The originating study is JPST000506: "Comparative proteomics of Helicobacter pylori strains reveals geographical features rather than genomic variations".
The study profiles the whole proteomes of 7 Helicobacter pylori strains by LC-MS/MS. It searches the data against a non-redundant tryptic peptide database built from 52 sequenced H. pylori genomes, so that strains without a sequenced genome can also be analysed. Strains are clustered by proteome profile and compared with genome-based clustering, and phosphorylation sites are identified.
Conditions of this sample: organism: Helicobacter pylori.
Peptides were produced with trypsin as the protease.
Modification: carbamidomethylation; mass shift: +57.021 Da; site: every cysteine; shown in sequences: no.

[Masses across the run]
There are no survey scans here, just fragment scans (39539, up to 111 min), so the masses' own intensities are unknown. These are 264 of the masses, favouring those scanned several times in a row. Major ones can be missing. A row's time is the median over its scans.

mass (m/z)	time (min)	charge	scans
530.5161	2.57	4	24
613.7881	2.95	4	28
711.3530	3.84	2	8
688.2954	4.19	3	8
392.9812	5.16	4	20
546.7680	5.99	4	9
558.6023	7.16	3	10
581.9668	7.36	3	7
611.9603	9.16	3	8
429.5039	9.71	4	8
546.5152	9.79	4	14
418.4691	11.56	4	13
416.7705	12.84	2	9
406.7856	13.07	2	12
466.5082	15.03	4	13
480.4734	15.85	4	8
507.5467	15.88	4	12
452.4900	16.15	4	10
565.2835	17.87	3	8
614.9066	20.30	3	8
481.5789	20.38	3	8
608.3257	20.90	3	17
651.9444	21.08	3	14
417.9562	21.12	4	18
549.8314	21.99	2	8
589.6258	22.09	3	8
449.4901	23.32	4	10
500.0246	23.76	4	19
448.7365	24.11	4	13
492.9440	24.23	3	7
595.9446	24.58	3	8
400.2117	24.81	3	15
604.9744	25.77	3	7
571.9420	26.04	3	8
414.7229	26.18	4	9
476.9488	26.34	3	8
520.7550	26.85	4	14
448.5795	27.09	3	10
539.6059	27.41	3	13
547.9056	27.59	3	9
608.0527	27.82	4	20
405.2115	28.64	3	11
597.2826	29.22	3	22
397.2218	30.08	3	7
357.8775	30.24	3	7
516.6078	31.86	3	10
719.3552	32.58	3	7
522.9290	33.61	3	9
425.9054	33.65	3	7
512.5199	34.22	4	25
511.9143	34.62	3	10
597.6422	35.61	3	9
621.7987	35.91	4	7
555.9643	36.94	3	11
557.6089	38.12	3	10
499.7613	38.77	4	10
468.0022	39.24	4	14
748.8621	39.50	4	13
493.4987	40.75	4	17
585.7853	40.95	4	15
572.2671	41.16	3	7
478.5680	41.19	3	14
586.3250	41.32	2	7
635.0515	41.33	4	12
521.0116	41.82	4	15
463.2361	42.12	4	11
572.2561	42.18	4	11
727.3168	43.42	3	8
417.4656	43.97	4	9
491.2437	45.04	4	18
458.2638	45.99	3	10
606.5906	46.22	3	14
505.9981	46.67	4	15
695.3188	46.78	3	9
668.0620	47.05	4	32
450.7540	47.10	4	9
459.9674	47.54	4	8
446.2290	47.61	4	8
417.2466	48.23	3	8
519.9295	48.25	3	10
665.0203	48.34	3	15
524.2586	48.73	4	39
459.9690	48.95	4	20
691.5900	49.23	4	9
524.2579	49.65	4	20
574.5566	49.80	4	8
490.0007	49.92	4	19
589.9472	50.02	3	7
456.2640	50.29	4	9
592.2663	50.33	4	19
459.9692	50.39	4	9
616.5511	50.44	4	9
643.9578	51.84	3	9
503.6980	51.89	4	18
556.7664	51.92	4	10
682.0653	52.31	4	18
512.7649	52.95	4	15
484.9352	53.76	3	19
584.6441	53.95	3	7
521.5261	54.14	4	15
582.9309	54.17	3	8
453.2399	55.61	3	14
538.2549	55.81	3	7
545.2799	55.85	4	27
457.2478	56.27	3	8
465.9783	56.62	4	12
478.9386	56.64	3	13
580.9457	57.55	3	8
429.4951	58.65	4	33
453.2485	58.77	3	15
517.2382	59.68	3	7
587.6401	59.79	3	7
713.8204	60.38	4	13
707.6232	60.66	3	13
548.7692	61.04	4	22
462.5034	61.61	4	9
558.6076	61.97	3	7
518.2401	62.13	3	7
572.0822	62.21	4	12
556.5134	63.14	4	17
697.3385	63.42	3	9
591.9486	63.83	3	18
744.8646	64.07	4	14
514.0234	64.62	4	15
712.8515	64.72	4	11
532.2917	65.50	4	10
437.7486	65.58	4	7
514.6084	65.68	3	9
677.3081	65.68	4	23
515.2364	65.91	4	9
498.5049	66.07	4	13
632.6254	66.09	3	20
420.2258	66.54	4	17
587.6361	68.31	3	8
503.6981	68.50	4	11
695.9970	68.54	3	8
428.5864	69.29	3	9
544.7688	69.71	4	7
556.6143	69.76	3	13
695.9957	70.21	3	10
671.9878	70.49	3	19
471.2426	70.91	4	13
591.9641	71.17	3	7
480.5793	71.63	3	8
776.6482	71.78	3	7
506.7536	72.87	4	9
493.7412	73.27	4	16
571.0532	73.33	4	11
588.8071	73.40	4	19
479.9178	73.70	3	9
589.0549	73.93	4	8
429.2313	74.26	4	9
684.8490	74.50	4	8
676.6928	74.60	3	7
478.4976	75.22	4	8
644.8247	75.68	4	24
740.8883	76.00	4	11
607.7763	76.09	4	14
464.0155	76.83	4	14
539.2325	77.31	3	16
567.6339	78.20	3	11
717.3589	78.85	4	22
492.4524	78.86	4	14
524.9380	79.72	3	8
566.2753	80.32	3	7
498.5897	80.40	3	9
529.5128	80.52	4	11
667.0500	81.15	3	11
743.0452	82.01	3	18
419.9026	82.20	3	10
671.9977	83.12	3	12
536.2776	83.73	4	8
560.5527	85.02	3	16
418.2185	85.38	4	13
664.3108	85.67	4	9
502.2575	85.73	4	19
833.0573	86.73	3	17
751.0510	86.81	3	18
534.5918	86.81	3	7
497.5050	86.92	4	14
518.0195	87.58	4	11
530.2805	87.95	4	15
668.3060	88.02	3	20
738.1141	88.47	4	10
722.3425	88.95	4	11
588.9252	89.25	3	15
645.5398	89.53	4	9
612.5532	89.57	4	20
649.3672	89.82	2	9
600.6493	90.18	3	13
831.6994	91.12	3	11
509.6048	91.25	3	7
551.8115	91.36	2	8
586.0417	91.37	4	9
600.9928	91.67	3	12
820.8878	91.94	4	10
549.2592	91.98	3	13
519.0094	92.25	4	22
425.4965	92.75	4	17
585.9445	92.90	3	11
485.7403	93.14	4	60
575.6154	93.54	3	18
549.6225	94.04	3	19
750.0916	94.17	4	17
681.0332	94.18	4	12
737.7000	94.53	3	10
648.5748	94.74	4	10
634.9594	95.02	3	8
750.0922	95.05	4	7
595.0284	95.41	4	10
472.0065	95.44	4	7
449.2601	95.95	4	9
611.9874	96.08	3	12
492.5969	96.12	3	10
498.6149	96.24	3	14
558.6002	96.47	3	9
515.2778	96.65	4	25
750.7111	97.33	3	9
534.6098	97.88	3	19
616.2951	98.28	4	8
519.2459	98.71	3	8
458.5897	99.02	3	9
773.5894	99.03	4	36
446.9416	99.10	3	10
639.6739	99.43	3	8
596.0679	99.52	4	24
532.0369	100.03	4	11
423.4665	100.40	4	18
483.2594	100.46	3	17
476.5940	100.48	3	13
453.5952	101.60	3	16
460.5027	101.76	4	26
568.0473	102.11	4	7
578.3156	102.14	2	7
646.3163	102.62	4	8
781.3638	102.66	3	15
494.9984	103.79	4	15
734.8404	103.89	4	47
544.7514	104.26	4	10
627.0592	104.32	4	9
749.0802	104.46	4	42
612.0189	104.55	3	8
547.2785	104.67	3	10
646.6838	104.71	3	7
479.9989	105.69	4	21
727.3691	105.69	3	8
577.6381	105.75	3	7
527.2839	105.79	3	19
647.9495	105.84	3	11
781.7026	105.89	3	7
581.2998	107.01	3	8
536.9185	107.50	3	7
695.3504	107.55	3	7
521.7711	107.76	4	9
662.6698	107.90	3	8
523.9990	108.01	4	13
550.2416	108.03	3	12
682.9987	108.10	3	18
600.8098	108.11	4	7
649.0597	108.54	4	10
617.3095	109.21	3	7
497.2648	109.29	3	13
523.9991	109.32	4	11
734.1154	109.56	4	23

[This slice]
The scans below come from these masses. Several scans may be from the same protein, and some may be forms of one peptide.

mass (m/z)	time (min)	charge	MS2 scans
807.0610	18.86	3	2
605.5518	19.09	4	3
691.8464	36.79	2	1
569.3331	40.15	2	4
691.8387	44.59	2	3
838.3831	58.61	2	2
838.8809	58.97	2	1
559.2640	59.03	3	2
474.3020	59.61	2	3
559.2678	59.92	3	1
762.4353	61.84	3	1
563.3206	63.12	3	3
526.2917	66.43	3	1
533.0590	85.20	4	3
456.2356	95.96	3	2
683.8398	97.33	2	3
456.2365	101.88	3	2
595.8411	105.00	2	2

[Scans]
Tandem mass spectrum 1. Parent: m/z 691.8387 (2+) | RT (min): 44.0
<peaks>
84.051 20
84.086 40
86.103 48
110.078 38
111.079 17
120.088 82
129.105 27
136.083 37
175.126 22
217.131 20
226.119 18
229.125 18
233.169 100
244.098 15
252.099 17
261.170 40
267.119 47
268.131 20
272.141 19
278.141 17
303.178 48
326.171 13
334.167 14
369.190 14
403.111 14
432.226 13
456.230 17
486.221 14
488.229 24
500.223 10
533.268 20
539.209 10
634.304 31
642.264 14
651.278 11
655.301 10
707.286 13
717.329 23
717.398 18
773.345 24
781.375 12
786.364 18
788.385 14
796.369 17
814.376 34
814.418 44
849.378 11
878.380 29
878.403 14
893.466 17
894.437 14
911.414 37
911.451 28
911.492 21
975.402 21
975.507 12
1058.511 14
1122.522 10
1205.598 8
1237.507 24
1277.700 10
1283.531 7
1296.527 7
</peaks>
Peptide: LFFPPM[+15.9949]TTEQR (confidence 99%)
From: Ribosome-recycling factor (frr, Q9ZJX1)
Fragment assignments: 233.169 a2 | 303.178 y2 | 814.418 y7-CH4SO | 634.304 y5 | 911.451 y8-CH4SO | 488.229 y8++ | 175.126 y1 | 533.268 y4 | 456.230 y8-CH4SO++ | 878.403 y7 | 432.226 y3 | 781.375 y6 | 1122.522 y9 | 1205.598 y10-CH4SO

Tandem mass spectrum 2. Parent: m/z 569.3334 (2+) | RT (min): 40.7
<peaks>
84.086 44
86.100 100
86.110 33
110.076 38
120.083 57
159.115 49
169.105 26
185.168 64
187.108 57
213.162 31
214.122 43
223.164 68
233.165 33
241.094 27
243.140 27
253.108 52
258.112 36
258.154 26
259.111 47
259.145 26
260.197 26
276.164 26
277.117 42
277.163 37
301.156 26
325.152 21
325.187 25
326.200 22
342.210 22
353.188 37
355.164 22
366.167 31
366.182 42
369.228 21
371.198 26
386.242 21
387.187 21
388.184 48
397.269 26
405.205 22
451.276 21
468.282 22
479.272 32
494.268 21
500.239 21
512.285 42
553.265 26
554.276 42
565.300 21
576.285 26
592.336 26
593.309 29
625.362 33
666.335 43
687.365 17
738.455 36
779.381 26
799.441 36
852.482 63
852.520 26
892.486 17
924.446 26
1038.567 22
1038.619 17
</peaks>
Peptide: VSVNILDHIK (confidence 99%)
From: Ribosome-recycling factor (frr, Q9ZJX1)
Fragment assignments: 852.482 y7 | 187.108 b2 | 159.115 a2 | 512.285 y4 | 738.455 y6 | 625.362 y5 | 260.197 y2 | 397.269 y3 | 494.268 y4-H2O | 1038.619 y9

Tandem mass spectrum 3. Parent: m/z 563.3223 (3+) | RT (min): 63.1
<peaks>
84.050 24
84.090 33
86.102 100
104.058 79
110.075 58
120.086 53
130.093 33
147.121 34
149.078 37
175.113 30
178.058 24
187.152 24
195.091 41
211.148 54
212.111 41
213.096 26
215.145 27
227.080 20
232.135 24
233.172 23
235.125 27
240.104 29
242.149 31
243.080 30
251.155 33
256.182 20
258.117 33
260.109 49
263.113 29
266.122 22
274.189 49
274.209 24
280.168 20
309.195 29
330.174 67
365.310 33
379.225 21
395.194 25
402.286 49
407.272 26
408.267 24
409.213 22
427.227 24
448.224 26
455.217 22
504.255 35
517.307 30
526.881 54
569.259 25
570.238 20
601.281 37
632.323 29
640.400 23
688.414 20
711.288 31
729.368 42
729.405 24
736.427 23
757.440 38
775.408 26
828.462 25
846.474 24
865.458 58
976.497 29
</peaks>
Peptide: PLVLHGASAIPDDVRK (confidence 99%)
From: Fructose-bisphosphate aldolase (fba, Q9ZMQ6)
Fragment assignments: 211.148 b2 | 402.286 y3 | 757.440 b8-H2O | 517.307 y4 | 632.323 y5 | 309.195 b6++ | 828.462 b9-H2O | 729.405 y6 | 846.474 b9 | 379.225 b8-H2O++ | 688.414 b7

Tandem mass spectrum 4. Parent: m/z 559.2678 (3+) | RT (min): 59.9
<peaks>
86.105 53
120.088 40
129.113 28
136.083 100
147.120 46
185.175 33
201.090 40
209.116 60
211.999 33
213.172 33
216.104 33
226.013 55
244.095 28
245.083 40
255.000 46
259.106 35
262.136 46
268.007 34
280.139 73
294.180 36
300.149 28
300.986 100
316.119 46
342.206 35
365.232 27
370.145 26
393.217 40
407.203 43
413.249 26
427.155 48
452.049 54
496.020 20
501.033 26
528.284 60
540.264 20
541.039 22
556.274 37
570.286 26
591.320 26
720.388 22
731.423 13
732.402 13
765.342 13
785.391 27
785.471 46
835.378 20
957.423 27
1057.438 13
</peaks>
Peptide: HAALYYGDSQFEFK (confidence 99%)
From: Urease accessory protein UreE (ureE, Q9S0Q3)
Fragment assignments: 280.139 b3 | 528.284 a5 | 262.136 b3-H2O | 393.217 b4 | 556.274 b5 | 294.180 y2 | 957.423 y8 | 365.232 a4 | 785.391 y6 | 570.286 y4 | 765.342 b13++

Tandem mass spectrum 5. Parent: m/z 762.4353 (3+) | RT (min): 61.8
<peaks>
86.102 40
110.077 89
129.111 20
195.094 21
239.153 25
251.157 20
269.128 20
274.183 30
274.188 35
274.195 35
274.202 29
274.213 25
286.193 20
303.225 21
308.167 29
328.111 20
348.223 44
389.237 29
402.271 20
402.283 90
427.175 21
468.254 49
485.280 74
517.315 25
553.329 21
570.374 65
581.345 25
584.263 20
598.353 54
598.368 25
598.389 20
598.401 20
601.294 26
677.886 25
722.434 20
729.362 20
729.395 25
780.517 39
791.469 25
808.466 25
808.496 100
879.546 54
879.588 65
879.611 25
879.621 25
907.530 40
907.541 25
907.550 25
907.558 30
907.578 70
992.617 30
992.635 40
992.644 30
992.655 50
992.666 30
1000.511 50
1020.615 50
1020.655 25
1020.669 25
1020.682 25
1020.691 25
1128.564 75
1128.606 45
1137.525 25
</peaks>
Against scan 3, this peptide measures about 597.34 Da heavier. Shared peaks include that scan's y3, y4 and y6. Shifted by that mass: that scan's b2 to 808.496 (b7 here).
Peptide: RLTNIPLVLHGASAIPDDVRK (confidence 99%)
From: Fructose-bisphosphate aldolase (fba, Q9ZMQ6)
Fragment assignments: 808.496 b7 | 402.283 y3 | 485.280 b4 | 907.578 b8 | 879.588 a8 | 570.374 b10-H2O++ | 1000.511 y9 | 468.254 b4-NH3 | 1128.606 y11 | 348.223 b6++ | 780.517 a7 | 992.666 a9 | 308.167 y5-NH3++ | 598.368 b5 | 517.315 y4 | 581.345 b5-NH3 | 677.886 b13-H2O++ | 729.395 y6 | 791.469 b7-NH3 | 1020.655 b9 | 303.225 y2 | 328.111 PDD internal | 129.111 a1 | 286.193 y2-NH3 | 722.434 b14++

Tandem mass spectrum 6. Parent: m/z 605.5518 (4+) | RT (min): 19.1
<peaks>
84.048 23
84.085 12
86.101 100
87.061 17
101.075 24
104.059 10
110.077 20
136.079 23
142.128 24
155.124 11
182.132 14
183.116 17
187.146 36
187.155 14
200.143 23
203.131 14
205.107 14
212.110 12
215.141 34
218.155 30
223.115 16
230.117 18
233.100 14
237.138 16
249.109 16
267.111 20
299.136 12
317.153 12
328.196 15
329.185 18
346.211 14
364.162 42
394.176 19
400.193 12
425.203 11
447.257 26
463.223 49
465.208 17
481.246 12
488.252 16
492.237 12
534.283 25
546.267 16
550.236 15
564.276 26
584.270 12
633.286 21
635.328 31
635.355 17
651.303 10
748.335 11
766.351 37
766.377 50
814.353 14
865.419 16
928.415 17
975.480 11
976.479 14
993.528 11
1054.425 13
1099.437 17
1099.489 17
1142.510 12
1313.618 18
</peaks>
Peptide: ITPEHVTSYNNGIQVMTSTQAK (confidence 99%)
From: Uncharacterized protein (HPATCC43504_00293, A0A2R4LE62)
Fragment assignments: 766.377 y7 | 364.162 PEH internal | 187.146 a2 | 215.141 b2 | 635.328 y6 | 218.155 y2 | 447.257 y4 | 564.276 PEHVT internal | 534.283 y5 | 200.143 y2-H2O | 329.185 y3-NH3 | 1313.618 b12 | 465.208 TPEH internal | 865.419 b8 | 488.252 y9-H2O++ | 328.196 y3-H2O | 346.211 y3 | 976.479 y9-NH3 | 1142.510 b10 | 975.480 y9-H2O | 993.528 y9 | 651.303 PEHVTS internal

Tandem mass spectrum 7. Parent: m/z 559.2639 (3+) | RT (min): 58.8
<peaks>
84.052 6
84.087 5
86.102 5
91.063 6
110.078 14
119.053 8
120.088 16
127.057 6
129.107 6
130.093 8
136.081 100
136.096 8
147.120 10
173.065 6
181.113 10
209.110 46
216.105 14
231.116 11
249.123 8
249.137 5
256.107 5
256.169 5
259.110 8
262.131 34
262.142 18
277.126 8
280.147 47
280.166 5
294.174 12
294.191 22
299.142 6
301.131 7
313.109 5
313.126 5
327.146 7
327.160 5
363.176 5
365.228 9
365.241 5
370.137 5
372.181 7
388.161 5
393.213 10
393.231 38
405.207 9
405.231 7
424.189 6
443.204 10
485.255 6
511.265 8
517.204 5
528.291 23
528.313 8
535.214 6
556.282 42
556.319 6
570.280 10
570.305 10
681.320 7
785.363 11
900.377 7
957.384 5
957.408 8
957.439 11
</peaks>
Same precursor as scan 4. Shared peaks include that scan's b3, b5, y2, y4 and y8.
Peptide: HAALYYGDSQFEFK (confidence 99%)
From: Urease accessory protein UreE (ureE, Q9S0Q3)
Fragment assignments: 280.147 b3 | 209.110 b2 | 556.282 b5 | 393.231 b4 | 262.131 b3-H2O | 528.291 a5 | 294.174 y2 | 957.439 y8 | 785.363 y6 | 570.280 y4 | 181.113 a2 | 405.207 y3-H2O | 365.228 a4 | 277.126 y4-NH3++ | 681.320 y5-NH3 | 900.377 y7 | 424.189 FEF internal

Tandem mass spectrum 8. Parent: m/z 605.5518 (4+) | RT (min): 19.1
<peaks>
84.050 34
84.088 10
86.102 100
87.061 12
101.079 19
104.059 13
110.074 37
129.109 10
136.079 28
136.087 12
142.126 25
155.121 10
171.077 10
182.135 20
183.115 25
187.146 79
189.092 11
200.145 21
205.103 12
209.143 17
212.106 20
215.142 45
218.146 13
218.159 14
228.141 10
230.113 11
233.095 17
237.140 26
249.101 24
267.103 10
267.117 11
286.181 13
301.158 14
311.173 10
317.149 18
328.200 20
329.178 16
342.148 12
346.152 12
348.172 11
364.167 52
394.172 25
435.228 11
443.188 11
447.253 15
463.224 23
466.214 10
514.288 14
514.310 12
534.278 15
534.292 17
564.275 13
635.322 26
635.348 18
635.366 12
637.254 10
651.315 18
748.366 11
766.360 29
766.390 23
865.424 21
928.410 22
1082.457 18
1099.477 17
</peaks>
The same precursor as scan 6 and at about the same time. The peaks in common include scan 6's b2, b8, y4, y5 and y7.
Peptide: ITPEHVTSYNNGIQVMTSTQAK (confidence 90%)
From: Uncharacterized protein (HPATCC43504_00293, A0A2R4LE62)
Fragment assignments: 187.146 a2 | 364.167 PEH internal | 215.142 b2 | 110.074 imm. H | 136.079 imm. Y | 766.390 y7 | 865.424 b8 | 200.145 y2-H2O | 328.200 y3-H2O | 317.149 STQ internal | 635.348 y6 | 651.315 PEHVTS internal | 534.292 y5 | 329.178 y3-NH3 | 447.253 y4 | 301.158 TQA internal | 564.275 PEHVT internal | 218.146 y2 | 346.152 PEH-H2O internal | 748.366 y7-H2O

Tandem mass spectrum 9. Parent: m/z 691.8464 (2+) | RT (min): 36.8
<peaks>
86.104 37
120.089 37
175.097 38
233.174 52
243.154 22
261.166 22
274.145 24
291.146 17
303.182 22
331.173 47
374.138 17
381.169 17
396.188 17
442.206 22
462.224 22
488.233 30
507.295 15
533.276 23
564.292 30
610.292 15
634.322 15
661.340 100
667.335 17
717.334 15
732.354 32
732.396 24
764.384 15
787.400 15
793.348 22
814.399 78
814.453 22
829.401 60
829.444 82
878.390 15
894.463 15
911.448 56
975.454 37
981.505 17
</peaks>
The same precursor as scan 1, but 7 min earlier. The peaks in common include scan 1's y2, y4, y7 and y8++.
Peptide: LFFPPM[+15.9949]TTEQR (confidence 99%)
From: Ribosome-recycling factor (frr, Q9ZJX1)
Fragment assignments: 233.174 a2 | 975.454 y8 | 488.233 y8++ | 533.276 y4 | 243.154 b2-H2O | 261.166 b2 | 303.182 y2 | 634.322 y5 | 878.390 y7

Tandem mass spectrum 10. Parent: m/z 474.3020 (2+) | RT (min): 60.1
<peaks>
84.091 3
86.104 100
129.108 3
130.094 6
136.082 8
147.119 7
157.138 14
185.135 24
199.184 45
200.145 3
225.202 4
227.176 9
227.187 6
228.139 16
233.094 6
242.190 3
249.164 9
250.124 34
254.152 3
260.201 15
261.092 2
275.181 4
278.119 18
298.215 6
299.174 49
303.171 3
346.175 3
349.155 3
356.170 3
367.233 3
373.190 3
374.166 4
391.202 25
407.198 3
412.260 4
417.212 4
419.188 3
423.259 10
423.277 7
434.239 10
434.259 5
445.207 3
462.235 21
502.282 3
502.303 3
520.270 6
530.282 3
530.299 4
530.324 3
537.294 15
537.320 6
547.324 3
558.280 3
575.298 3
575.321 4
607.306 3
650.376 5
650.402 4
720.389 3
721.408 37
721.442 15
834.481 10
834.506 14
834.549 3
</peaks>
Peptide: ILAINYLK (confidence 99%)
From: Uncharacterized protein (HPATCC43504_00293, A0A2R4LE62)
Fragment assignments: 299.174 AIN internal | 199.184 a2 | 721.408 y6 | 391.202 INY internal | 462.235 AINY internal | 260.201 y2 | 537.294 y4 | 834.506 y7 | 423.259 y3 | 227.176 b2 | 298.215 b3 | 520.270 y4-NH3 | 650.376 y5 | 412.260 LAIN internal | 242.190 y2-H2O

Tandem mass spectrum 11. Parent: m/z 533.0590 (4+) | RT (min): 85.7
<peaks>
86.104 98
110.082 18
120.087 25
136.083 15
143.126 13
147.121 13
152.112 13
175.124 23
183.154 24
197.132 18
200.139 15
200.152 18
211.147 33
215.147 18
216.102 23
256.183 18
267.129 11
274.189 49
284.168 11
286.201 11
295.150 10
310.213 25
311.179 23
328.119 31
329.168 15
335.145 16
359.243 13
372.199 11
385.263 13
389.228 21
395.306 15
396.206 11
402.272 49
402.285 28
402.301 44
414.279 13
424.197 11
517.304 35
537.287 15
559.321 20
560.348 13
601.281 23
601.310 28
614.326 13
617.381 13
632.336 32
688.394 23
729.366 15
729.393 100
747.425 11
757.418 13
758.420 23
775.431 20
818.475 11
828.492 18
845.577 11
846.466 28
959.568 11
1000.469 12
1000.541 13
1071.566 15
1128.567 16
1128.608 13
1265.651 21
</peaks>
Compared with scan 5, the neutral mass is about 156.08 Da lighter. Recurring here: that scan's y3, y4, y6 and y11.
Peptide: LTNIPLVLHGASAIPDDVRK (confidence 99%)
From: Fructose-bisphosphate aldolase (fba, Q9ZMQ6)
Fragment assignments: 729.393 y6 | 517.304 y4 | 632.336 y5 | 328.119 PDD internal | 402.285 y3 | 310.213 PLV internal | 311.179 b3-H2O | 216.102 GAS internal | 1265.651 y12 | 215.147 b2 | 197.132 b2-H2O | 1071.566 y10 | 385.263 y3-NH3 | 617.381 PLVLHG internal | 560.348 PLVLH internal | 1128.608 y11 | 152.112 y2++ | 614.326 y5-H2O | 1000.541 y9

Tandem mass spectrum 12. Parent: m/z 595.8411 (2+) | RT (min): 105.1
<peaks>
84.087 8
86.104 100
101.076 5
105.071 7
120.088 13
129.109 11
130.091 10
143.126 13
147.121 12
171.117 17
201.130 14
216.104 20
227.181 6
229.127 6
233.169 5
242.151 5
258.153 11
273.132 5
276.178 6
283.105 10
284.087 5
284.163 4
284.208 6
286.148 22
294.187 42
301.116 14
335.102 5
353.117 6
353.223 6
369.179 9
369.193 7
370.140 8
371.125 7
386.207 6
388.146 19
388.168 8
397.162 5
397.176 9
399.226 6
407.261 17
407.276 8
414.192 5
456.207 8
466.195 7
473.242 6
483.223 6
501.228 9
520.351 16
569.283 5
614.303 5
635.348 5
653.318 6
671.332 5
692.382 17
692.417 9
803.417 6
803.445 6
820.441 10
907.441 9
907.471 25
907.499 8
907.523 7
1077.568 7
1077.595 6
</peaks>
Peptide: LGLSQGDILFK (confidence 99%)
From: Urease accessory protein UreE (ureE, Q9S0Q3)
Fragment assignments: 294.187 y2 | 388.146 SQGD internal | 171.117 b2 | 407.261 y3 | 692.382 y6 | 520.351 y4 | 301.116 QGD internal | 820.441 y7 | 130.091 y1-NH3 | 907.499 y8 | 284.208 b3 | 653.318 b7-H2O | 803.417 y7-NH3 | 386.207 GLSQ internal | 399.226 GDIL internal | 1077.595 y10 | 353.223 b4-H2O | 414.192 QGDI internal | 671.332 b7

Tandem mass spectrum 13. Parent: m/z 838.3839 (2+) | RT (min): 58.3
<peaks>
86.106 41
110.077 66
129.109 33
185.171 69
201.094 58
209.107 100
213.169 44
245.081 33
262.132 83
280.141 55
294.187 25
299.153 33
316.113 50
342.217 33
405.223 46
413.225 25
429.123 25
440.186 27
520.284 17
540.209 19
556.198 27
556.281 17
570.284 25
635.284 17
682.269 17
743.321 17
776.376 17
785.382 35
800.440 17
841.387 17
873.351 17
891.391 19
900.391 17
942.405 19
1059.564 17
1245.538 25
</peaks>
Same neutral mass as scan 7, at another charge. Recurring here: that scan's b2, b3, b5, y4 and y7.
Peptide: HAALYYGDSQFEFK (confidence 99%)
From: Urease accessory protein UreE (ureE, Q9S0Q3)
Fragment assignments: 209.107 b2 | 262.132 b3-H2O | 280.141 b3 | 405.223 y3-H2O | 785.382 y6 | 294.187 y2 | 570.284 y4 | 891.391 b8 | 556.281 b5 | 776.376 b7 | 900.391 y7

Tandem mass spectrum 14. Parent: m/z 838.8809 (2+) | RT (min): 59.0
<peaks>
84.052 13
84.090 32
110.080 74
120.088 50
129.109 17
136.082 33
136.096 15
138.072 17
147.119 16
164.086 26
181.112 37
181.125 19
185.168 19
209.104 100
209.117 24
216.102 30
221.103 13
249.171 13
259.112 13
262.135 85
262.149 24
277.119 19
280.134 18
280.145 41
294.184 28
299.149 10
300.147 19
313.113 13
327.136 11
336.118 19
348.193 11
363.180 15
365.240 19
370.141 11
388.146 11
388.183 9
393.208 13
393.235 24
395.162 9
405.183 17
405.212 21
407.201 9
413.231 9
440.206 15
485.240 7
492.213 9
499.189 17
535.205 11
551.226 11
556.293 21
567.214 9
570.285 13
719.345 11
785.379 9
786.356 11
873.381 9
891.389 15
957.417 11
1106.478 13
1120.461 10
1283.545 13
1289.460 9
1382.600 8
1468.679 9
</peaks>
Peptide: HAALYYGDSQFEFK as its M+1 isotope (confidence 99%)
From: Urease accessory protein UreE (ureE, Q9S0Q3)
Fragment assignments: 209.104 b2 | 262.135 b3-H2O | 280.145 b3 | 181.112 a2 | 294.184 y2 | 393.235 b4 | 405.212 y3-H2O | 556.293 b5 | 336.118 YGD internal | 891.389 b8 | 570.285 y4 | 1106.478 b10 | 1283.545 y10 | 719.345 b6 | 957.417 y8 | 348.193 ALY internal | 388.146 GDSQ internal | 1120.461 y9 | 873.381 b8-H2O | 492.213 SQFE internal | 785.379 y6 | 1382.600 b12

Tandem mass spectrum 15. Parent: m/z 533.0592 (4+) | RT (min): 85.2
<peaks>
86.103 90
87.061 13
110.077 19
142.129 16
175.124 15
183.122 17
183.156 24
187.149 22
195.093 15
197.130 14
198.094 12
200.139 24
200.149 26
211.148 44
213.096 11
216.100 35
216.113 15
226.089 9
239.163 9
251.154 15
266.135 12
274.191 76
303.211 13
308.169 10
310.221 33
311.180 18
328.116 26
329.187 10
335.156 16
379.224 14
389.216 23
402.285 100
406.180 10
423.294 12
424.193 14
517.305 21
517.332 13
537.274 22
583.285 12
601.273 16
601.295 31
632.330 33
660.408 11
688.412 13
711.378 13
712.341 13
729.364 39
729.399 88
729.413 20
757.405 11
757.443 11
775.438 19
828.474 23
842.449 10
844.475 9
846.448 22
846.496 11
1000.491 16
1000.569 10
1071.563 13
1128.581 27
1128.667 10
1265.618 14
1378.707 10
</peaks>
The same precursor as scan 11. Recurring here: scan 11's y3, y4, y5, y6 and y10.
Peptide: LTNIPLVLHGASAIPDDVRK (confidence 99%)
From: Fructose-bisphosphate aldolase (fba, Q9ZMQ6)
Fragment assignments: 402.285 y3 | 729.399 y6 | 216.100 GAS internal | 632.330 y5 | 1128.581 y11 | 328.116 PDD internal | 187.149 a2 | 517.305 y4 | 311.180 b3-H2O | 197.130 b2-H2O | 1265.618 y12 | 1071.563 y10 | 711.378 y6-H2O | 303.211 y2 | 712.341 y6-NH3 | 423.294 IPLV internal | 583.285 PDDVR internal | 842.449 y7 | 329.187 b3 | 308.169 y5-NH3++ | 1000.569 y9 | 1378.707 y13 | 844.475 y16++

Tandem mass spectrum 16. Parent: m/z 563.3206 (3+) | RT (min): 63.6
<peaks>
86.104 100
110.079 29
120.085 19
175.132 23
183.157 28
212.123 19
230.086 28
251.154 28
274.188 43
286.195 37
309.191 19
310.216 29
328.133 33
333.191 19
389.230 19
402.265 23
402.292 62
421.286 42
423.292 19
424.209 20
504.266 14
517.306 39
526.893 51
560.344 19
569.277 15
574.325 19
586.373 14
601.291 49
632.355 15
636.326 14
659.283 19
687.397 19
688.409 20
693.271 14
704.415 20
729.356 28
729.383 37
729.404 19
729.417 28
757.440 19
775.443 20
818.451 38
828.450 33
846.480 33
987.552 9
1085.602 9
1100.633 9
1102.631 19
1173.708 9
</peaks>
The same precursor as scan 3. Recurring here: scan 3's b6++, b7, b9 and y4.
Peptide: PLVLHGASAIPDDVRK (confidence 99%)
From: Fructose-bisphosphate aldolase (fba, Q9ZMQ6)
Fragment assignments: 517.306 y4 | 729.383 y6 | 828.450 b9-H2O | 846.480 b9 | 310.216 b3 | 688.409 b7 | 775.443 b8 | 423.292 b4 | 757.440 b8-H2O | 309.191 b6++ | 560.344 b5

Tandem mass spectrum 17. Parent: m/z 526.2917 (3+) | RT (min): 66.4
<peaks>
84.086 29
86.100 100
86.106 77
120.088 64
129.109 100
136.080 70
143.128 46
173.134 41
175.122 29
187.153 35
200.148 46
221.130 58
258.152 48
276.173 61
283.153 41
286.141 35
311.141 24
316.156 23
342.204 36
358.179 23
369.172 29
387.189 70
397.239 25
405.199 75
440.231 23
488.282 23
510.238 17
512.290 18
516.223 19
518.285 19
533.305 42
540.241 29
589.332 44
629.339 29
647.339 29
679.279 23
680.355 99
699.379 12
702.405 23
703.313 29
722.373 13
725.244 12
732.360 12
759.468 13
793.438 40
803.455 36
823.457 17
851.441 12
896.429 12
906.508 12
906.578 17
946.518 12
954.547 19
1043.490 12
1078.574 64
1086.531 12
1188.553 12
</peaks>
Peptide: LGLSQGDILFKEEK (confidence 99%)
From: Urease accessory protein UreE (ureE, Q9S0Q3)
Fragment assignments: 680.355 y5 | 405.199 y3 | 387.189 y3-H2O | 1078.574 y9 | 258.152 y2-H2O | 533.305 y4 | 793.438 y6 | 342.204 DIL internal | 286.141 GDI internal | 647.339 y11++ | 397.239 y6++ | 906.508 y7

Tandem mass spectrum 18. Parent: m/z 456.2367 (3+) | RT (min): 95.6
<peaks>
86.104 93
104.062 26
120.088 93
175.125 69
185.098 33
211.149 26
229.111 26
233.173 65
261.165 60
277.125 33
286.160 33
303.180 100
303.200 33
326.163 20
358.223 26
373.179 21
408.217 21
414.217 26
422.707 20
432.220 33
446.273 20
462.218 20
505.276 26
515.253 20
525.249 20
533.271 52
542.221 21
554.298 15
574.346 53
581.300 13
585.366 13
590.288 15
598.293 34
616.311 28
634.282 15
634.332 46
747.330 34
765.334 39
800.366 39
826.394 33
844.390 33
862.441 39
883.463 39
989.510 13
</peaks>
Compared with scan 1, the neutral mass is about 15.97 Da lighter. Shared peaks include scan 1's y1, y2, y3 and y4. Shifted by that mass: scan 1's y7 to 862.441.
Peptide: LFFPPMTTEQR (confidence 99%)
From: Ribosome-recycling factor (frr, Q9ZJX1)
Fragment assignments: 303.180 y2 | 175.125 y1 | 233.173 a2 | 261.165 b2 | 533.271 y4 | 634.332 y5 | 862.441 y7 | 765.334 y6 | 747.330 y6-H2O | 432.220 y3 | 286.160 y2-NH3 | 844.390 y7-H2O | 616.311 y5-H2O | 414.217 y3-H2O | 505.276 b4 | 408.217 b3 | 422.707 y7-H2O++ | 515.253 y4-H2O

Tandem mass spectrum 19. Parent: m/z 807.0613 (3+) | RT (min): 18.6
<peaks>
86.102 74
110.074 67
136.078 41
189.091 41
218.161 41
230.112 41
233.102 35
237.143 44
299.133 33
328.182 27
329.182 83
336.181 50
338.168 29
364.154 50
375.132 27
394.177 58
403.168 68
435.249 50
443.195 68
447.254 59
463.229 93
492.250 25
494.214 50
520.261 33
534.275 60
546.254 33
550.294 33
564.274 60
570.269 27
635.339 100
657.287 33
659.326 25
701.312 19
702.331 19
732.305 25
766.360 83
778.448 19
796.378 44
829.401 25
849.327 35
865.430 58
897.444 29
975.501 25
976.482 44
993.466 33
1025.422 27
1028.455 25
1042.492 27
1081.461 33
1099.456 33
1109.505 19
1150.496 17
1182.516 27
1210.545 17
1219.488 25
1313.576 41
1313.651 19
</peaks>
Same neutral mass as scan 6, at another charge and at about the same time. The peaks in common include scan 6's b8, y4, y5, y6 and y7.
Peptide: ITPEHVTSYNNGIQVMTSTQAK (confidence 90%)
From: Uncharacterized protein (HPATCC43504_00293, A0A2R4LE62)
Fragment assignments: 635.339 y6 | 329.182 y3-NH3 | 766.360 y7 | 110.074 imm. H | 534.275 y5 | 447.254 y4 | 865.430 b8 | 364.154 PEH internal | 976.482 y9-NH3 | 136.078 imm. Y | 1313.576 b12 | 657.287 b12++ | 993.466 y9 | 659.326 b6-H2O | 975.501 y9-H2O | 1028.455 b19-H2O++

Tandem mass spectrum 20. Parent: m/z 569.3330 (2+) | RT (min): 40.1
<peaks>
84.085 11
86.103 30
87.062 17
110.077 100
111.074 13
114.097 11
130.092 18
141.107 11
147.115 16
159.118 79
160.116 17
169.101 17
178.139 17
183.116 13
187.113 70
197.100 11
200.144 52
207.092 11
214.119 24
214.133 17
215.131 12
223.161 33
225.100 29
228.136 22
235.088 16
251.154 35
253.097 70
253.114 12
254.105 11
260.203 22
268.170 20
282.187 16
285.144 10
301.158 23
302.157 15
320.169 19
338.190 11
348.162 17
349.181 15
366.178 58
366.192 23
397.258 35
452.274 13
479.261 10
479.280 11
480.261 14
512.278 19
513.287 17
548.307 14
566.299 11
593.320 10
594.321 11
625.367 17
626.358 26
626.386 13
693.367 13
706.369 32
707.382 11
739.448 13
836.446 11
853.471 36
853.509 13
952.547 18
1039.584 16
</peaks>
Same precursor as scan 2. Shared peaks include that scan's b2, y2, y3, y4 and y5.
Peptide: VSVNILDHIK (confidence 99%)
From: Ribosome-recycling factor (frr, Q9ZJX1)
Fragment assignments: 159.118 a2 | 187.113 b2 | 366.178 LDH internal | 397.258 y3 | 260.203 y2 | 268.170 b3-H2O | 512.278 y4 | 169.101 b2-H2O | 513.287 b5 | 625.367 y5 | 147.115 y1 | 626.386 b6 | 479.261 ILDH internal

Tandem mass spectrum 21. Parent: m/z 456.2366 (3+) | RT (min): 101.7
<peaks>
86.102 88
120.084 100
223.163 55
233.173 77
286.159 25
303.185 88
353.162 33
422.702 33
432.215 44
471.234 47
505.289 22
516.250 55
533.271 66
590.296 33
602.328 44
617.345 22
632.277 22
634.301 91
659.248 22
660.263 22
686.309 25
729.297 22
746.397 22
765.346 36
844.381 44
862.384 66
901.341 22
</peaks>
The same precursor as scan 18, but 6 min later. Recurring here: scan 18's b4, y2, y3, y4 and y6.
Peptide: LFFPPMTTEQR (confidence 99%)
From: Ribosome-recycling factor (frr, Q9ZJX1)
Fragment assignments: 634.301 y5 | 303.185 y2 | 233.173 a2 | 533.271 y4 | 862.384 y7 | 516.250 y4-NH3 | 471.234 y8-H2O++ | 432.215 y3 | 602.328 b5 | 844.381 y7-H2O | 765.346 y6 | 422.702 y7-H2O++ | 286.159 y2-NH3 | 505.289 b4

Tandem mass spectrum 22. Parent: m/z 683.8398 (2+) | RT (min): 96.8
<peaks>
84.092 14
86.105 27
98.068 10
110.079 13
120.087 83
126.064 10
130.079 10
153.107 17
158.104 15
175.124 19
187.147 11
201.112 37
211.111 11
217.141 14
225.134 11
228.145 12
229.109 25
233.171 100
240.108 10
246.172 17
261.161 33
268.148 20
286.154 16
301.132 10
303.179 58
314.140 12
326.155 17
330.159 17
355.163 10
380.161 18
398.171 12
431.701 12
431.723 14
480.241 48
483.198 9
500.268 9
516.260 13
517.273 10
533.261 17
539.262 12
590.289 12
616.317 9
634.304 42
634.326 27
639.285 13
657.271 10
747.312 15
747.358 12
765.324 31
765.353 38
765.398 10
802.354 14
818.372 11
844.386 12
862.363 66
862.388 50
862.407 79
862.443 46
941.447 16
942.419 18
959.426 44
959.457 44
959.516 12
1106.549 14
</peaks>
The same neutral mass as scan 21, in a different charge state, but 5 min earlier. Shared peaks include scan 21's y2, y4 and y6.
Peptide: LFFPPMTTEQR (confidence 99%)
From: Ribosome-recycling factor (frr, Q9ZJX1)
Fragment assignments: 233.171 a2 | 862.407 y7 | 303.179 y2 | 480.241 y8++ | 959.457 y8 | 765.353 y6 | 261.161 b2 | 634.326 y5 | 175.124 y1 | 942.419 y8-NH3 | 533.261 y4 | 326.155 PPM internal | 286.154 y2-NH3 | 941.447 y8-H2O | 1106.549 y9 | 516.260 y4-NH3 | 431.701 y7++ | 747.358 y6-H2O | 844.386 y7-H2O | 616.317 y5-H2O

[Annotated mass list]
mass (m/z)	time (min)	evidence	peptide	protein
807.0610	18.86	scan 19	ITPEHVTSYNNGIQVMTSTQAK	Uncharacterized protein (A0A2R4LE62)
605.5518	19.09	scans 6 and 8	ITPEHVTSYNNGIQVMTSTQAK	Uncharacterized protein (A0A2R4LE62)
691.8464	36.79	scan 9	LFFPPM[+15.9949]TTEQR	frr
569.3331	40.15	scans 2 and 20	VSVNILDHIK	frr
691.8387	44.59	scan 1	LFFPPM[+15.9949]TTEQR	frr
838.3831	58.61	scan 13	HAALYYGDSQFEFK	ureE
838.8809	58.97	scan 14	HAALYYGDSQFEFK as its M+1 isotope	ureE
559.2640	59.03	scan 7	HAALYYGDSQFEFK	ureE
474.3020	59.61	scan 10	ILAINYLK	Uncharacterized protein (A0A2R4LE62)
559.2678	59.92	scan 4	HAALYYGDSQFEFK	ureE
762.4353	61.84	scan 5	RLTNIPLVLHGASAIPDDVRK	fba
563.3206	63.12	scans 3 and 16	PLVLHGASAIPDDVRK	fba
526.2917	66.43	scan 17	LGLSQGDILFKEEK	ureE
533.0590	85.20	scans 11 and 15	LTNIPLVLHGASAIPDDVRK	fba
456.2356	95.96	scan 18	LFFPPMTTEQR	frr
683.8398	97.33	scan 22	LFFPPMTTEQR	frr
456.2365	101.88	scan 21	LFFPPMTTEQR	frr
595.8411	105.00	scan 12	LGLSQGDILFK	ureE

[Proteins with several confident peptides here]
- Scans 1, 2, 9, 18, 20, 21 and 22: 2 peptides of Ribosome-recycling factor (frr, Q9ZJX1). These scans cover residues 32-41 and 100-110 of its 185 residues.
- Scans 3, 5, 11, 15 and 16: 3 peptides of Fructose-bisphosphate aldolase (fba, Q9ZMQ6). These scans cover residues 201-221 of its 307 residues.
- Scans 4, 7, 12, 13, 14 and 17: 3 peptides of Urease accessory protein UreE (ureE, Q9S0Q3). These scans cover residues 55-68 and 102-115 of its 170 residues.
- Scans 6, 8, 10 and 19: 2 peptides of Uncharacterized protein (HPATCC43504_00293, A0A2R4LE62). These scans cover residues 21-42 and 182-189 of its 237 residues.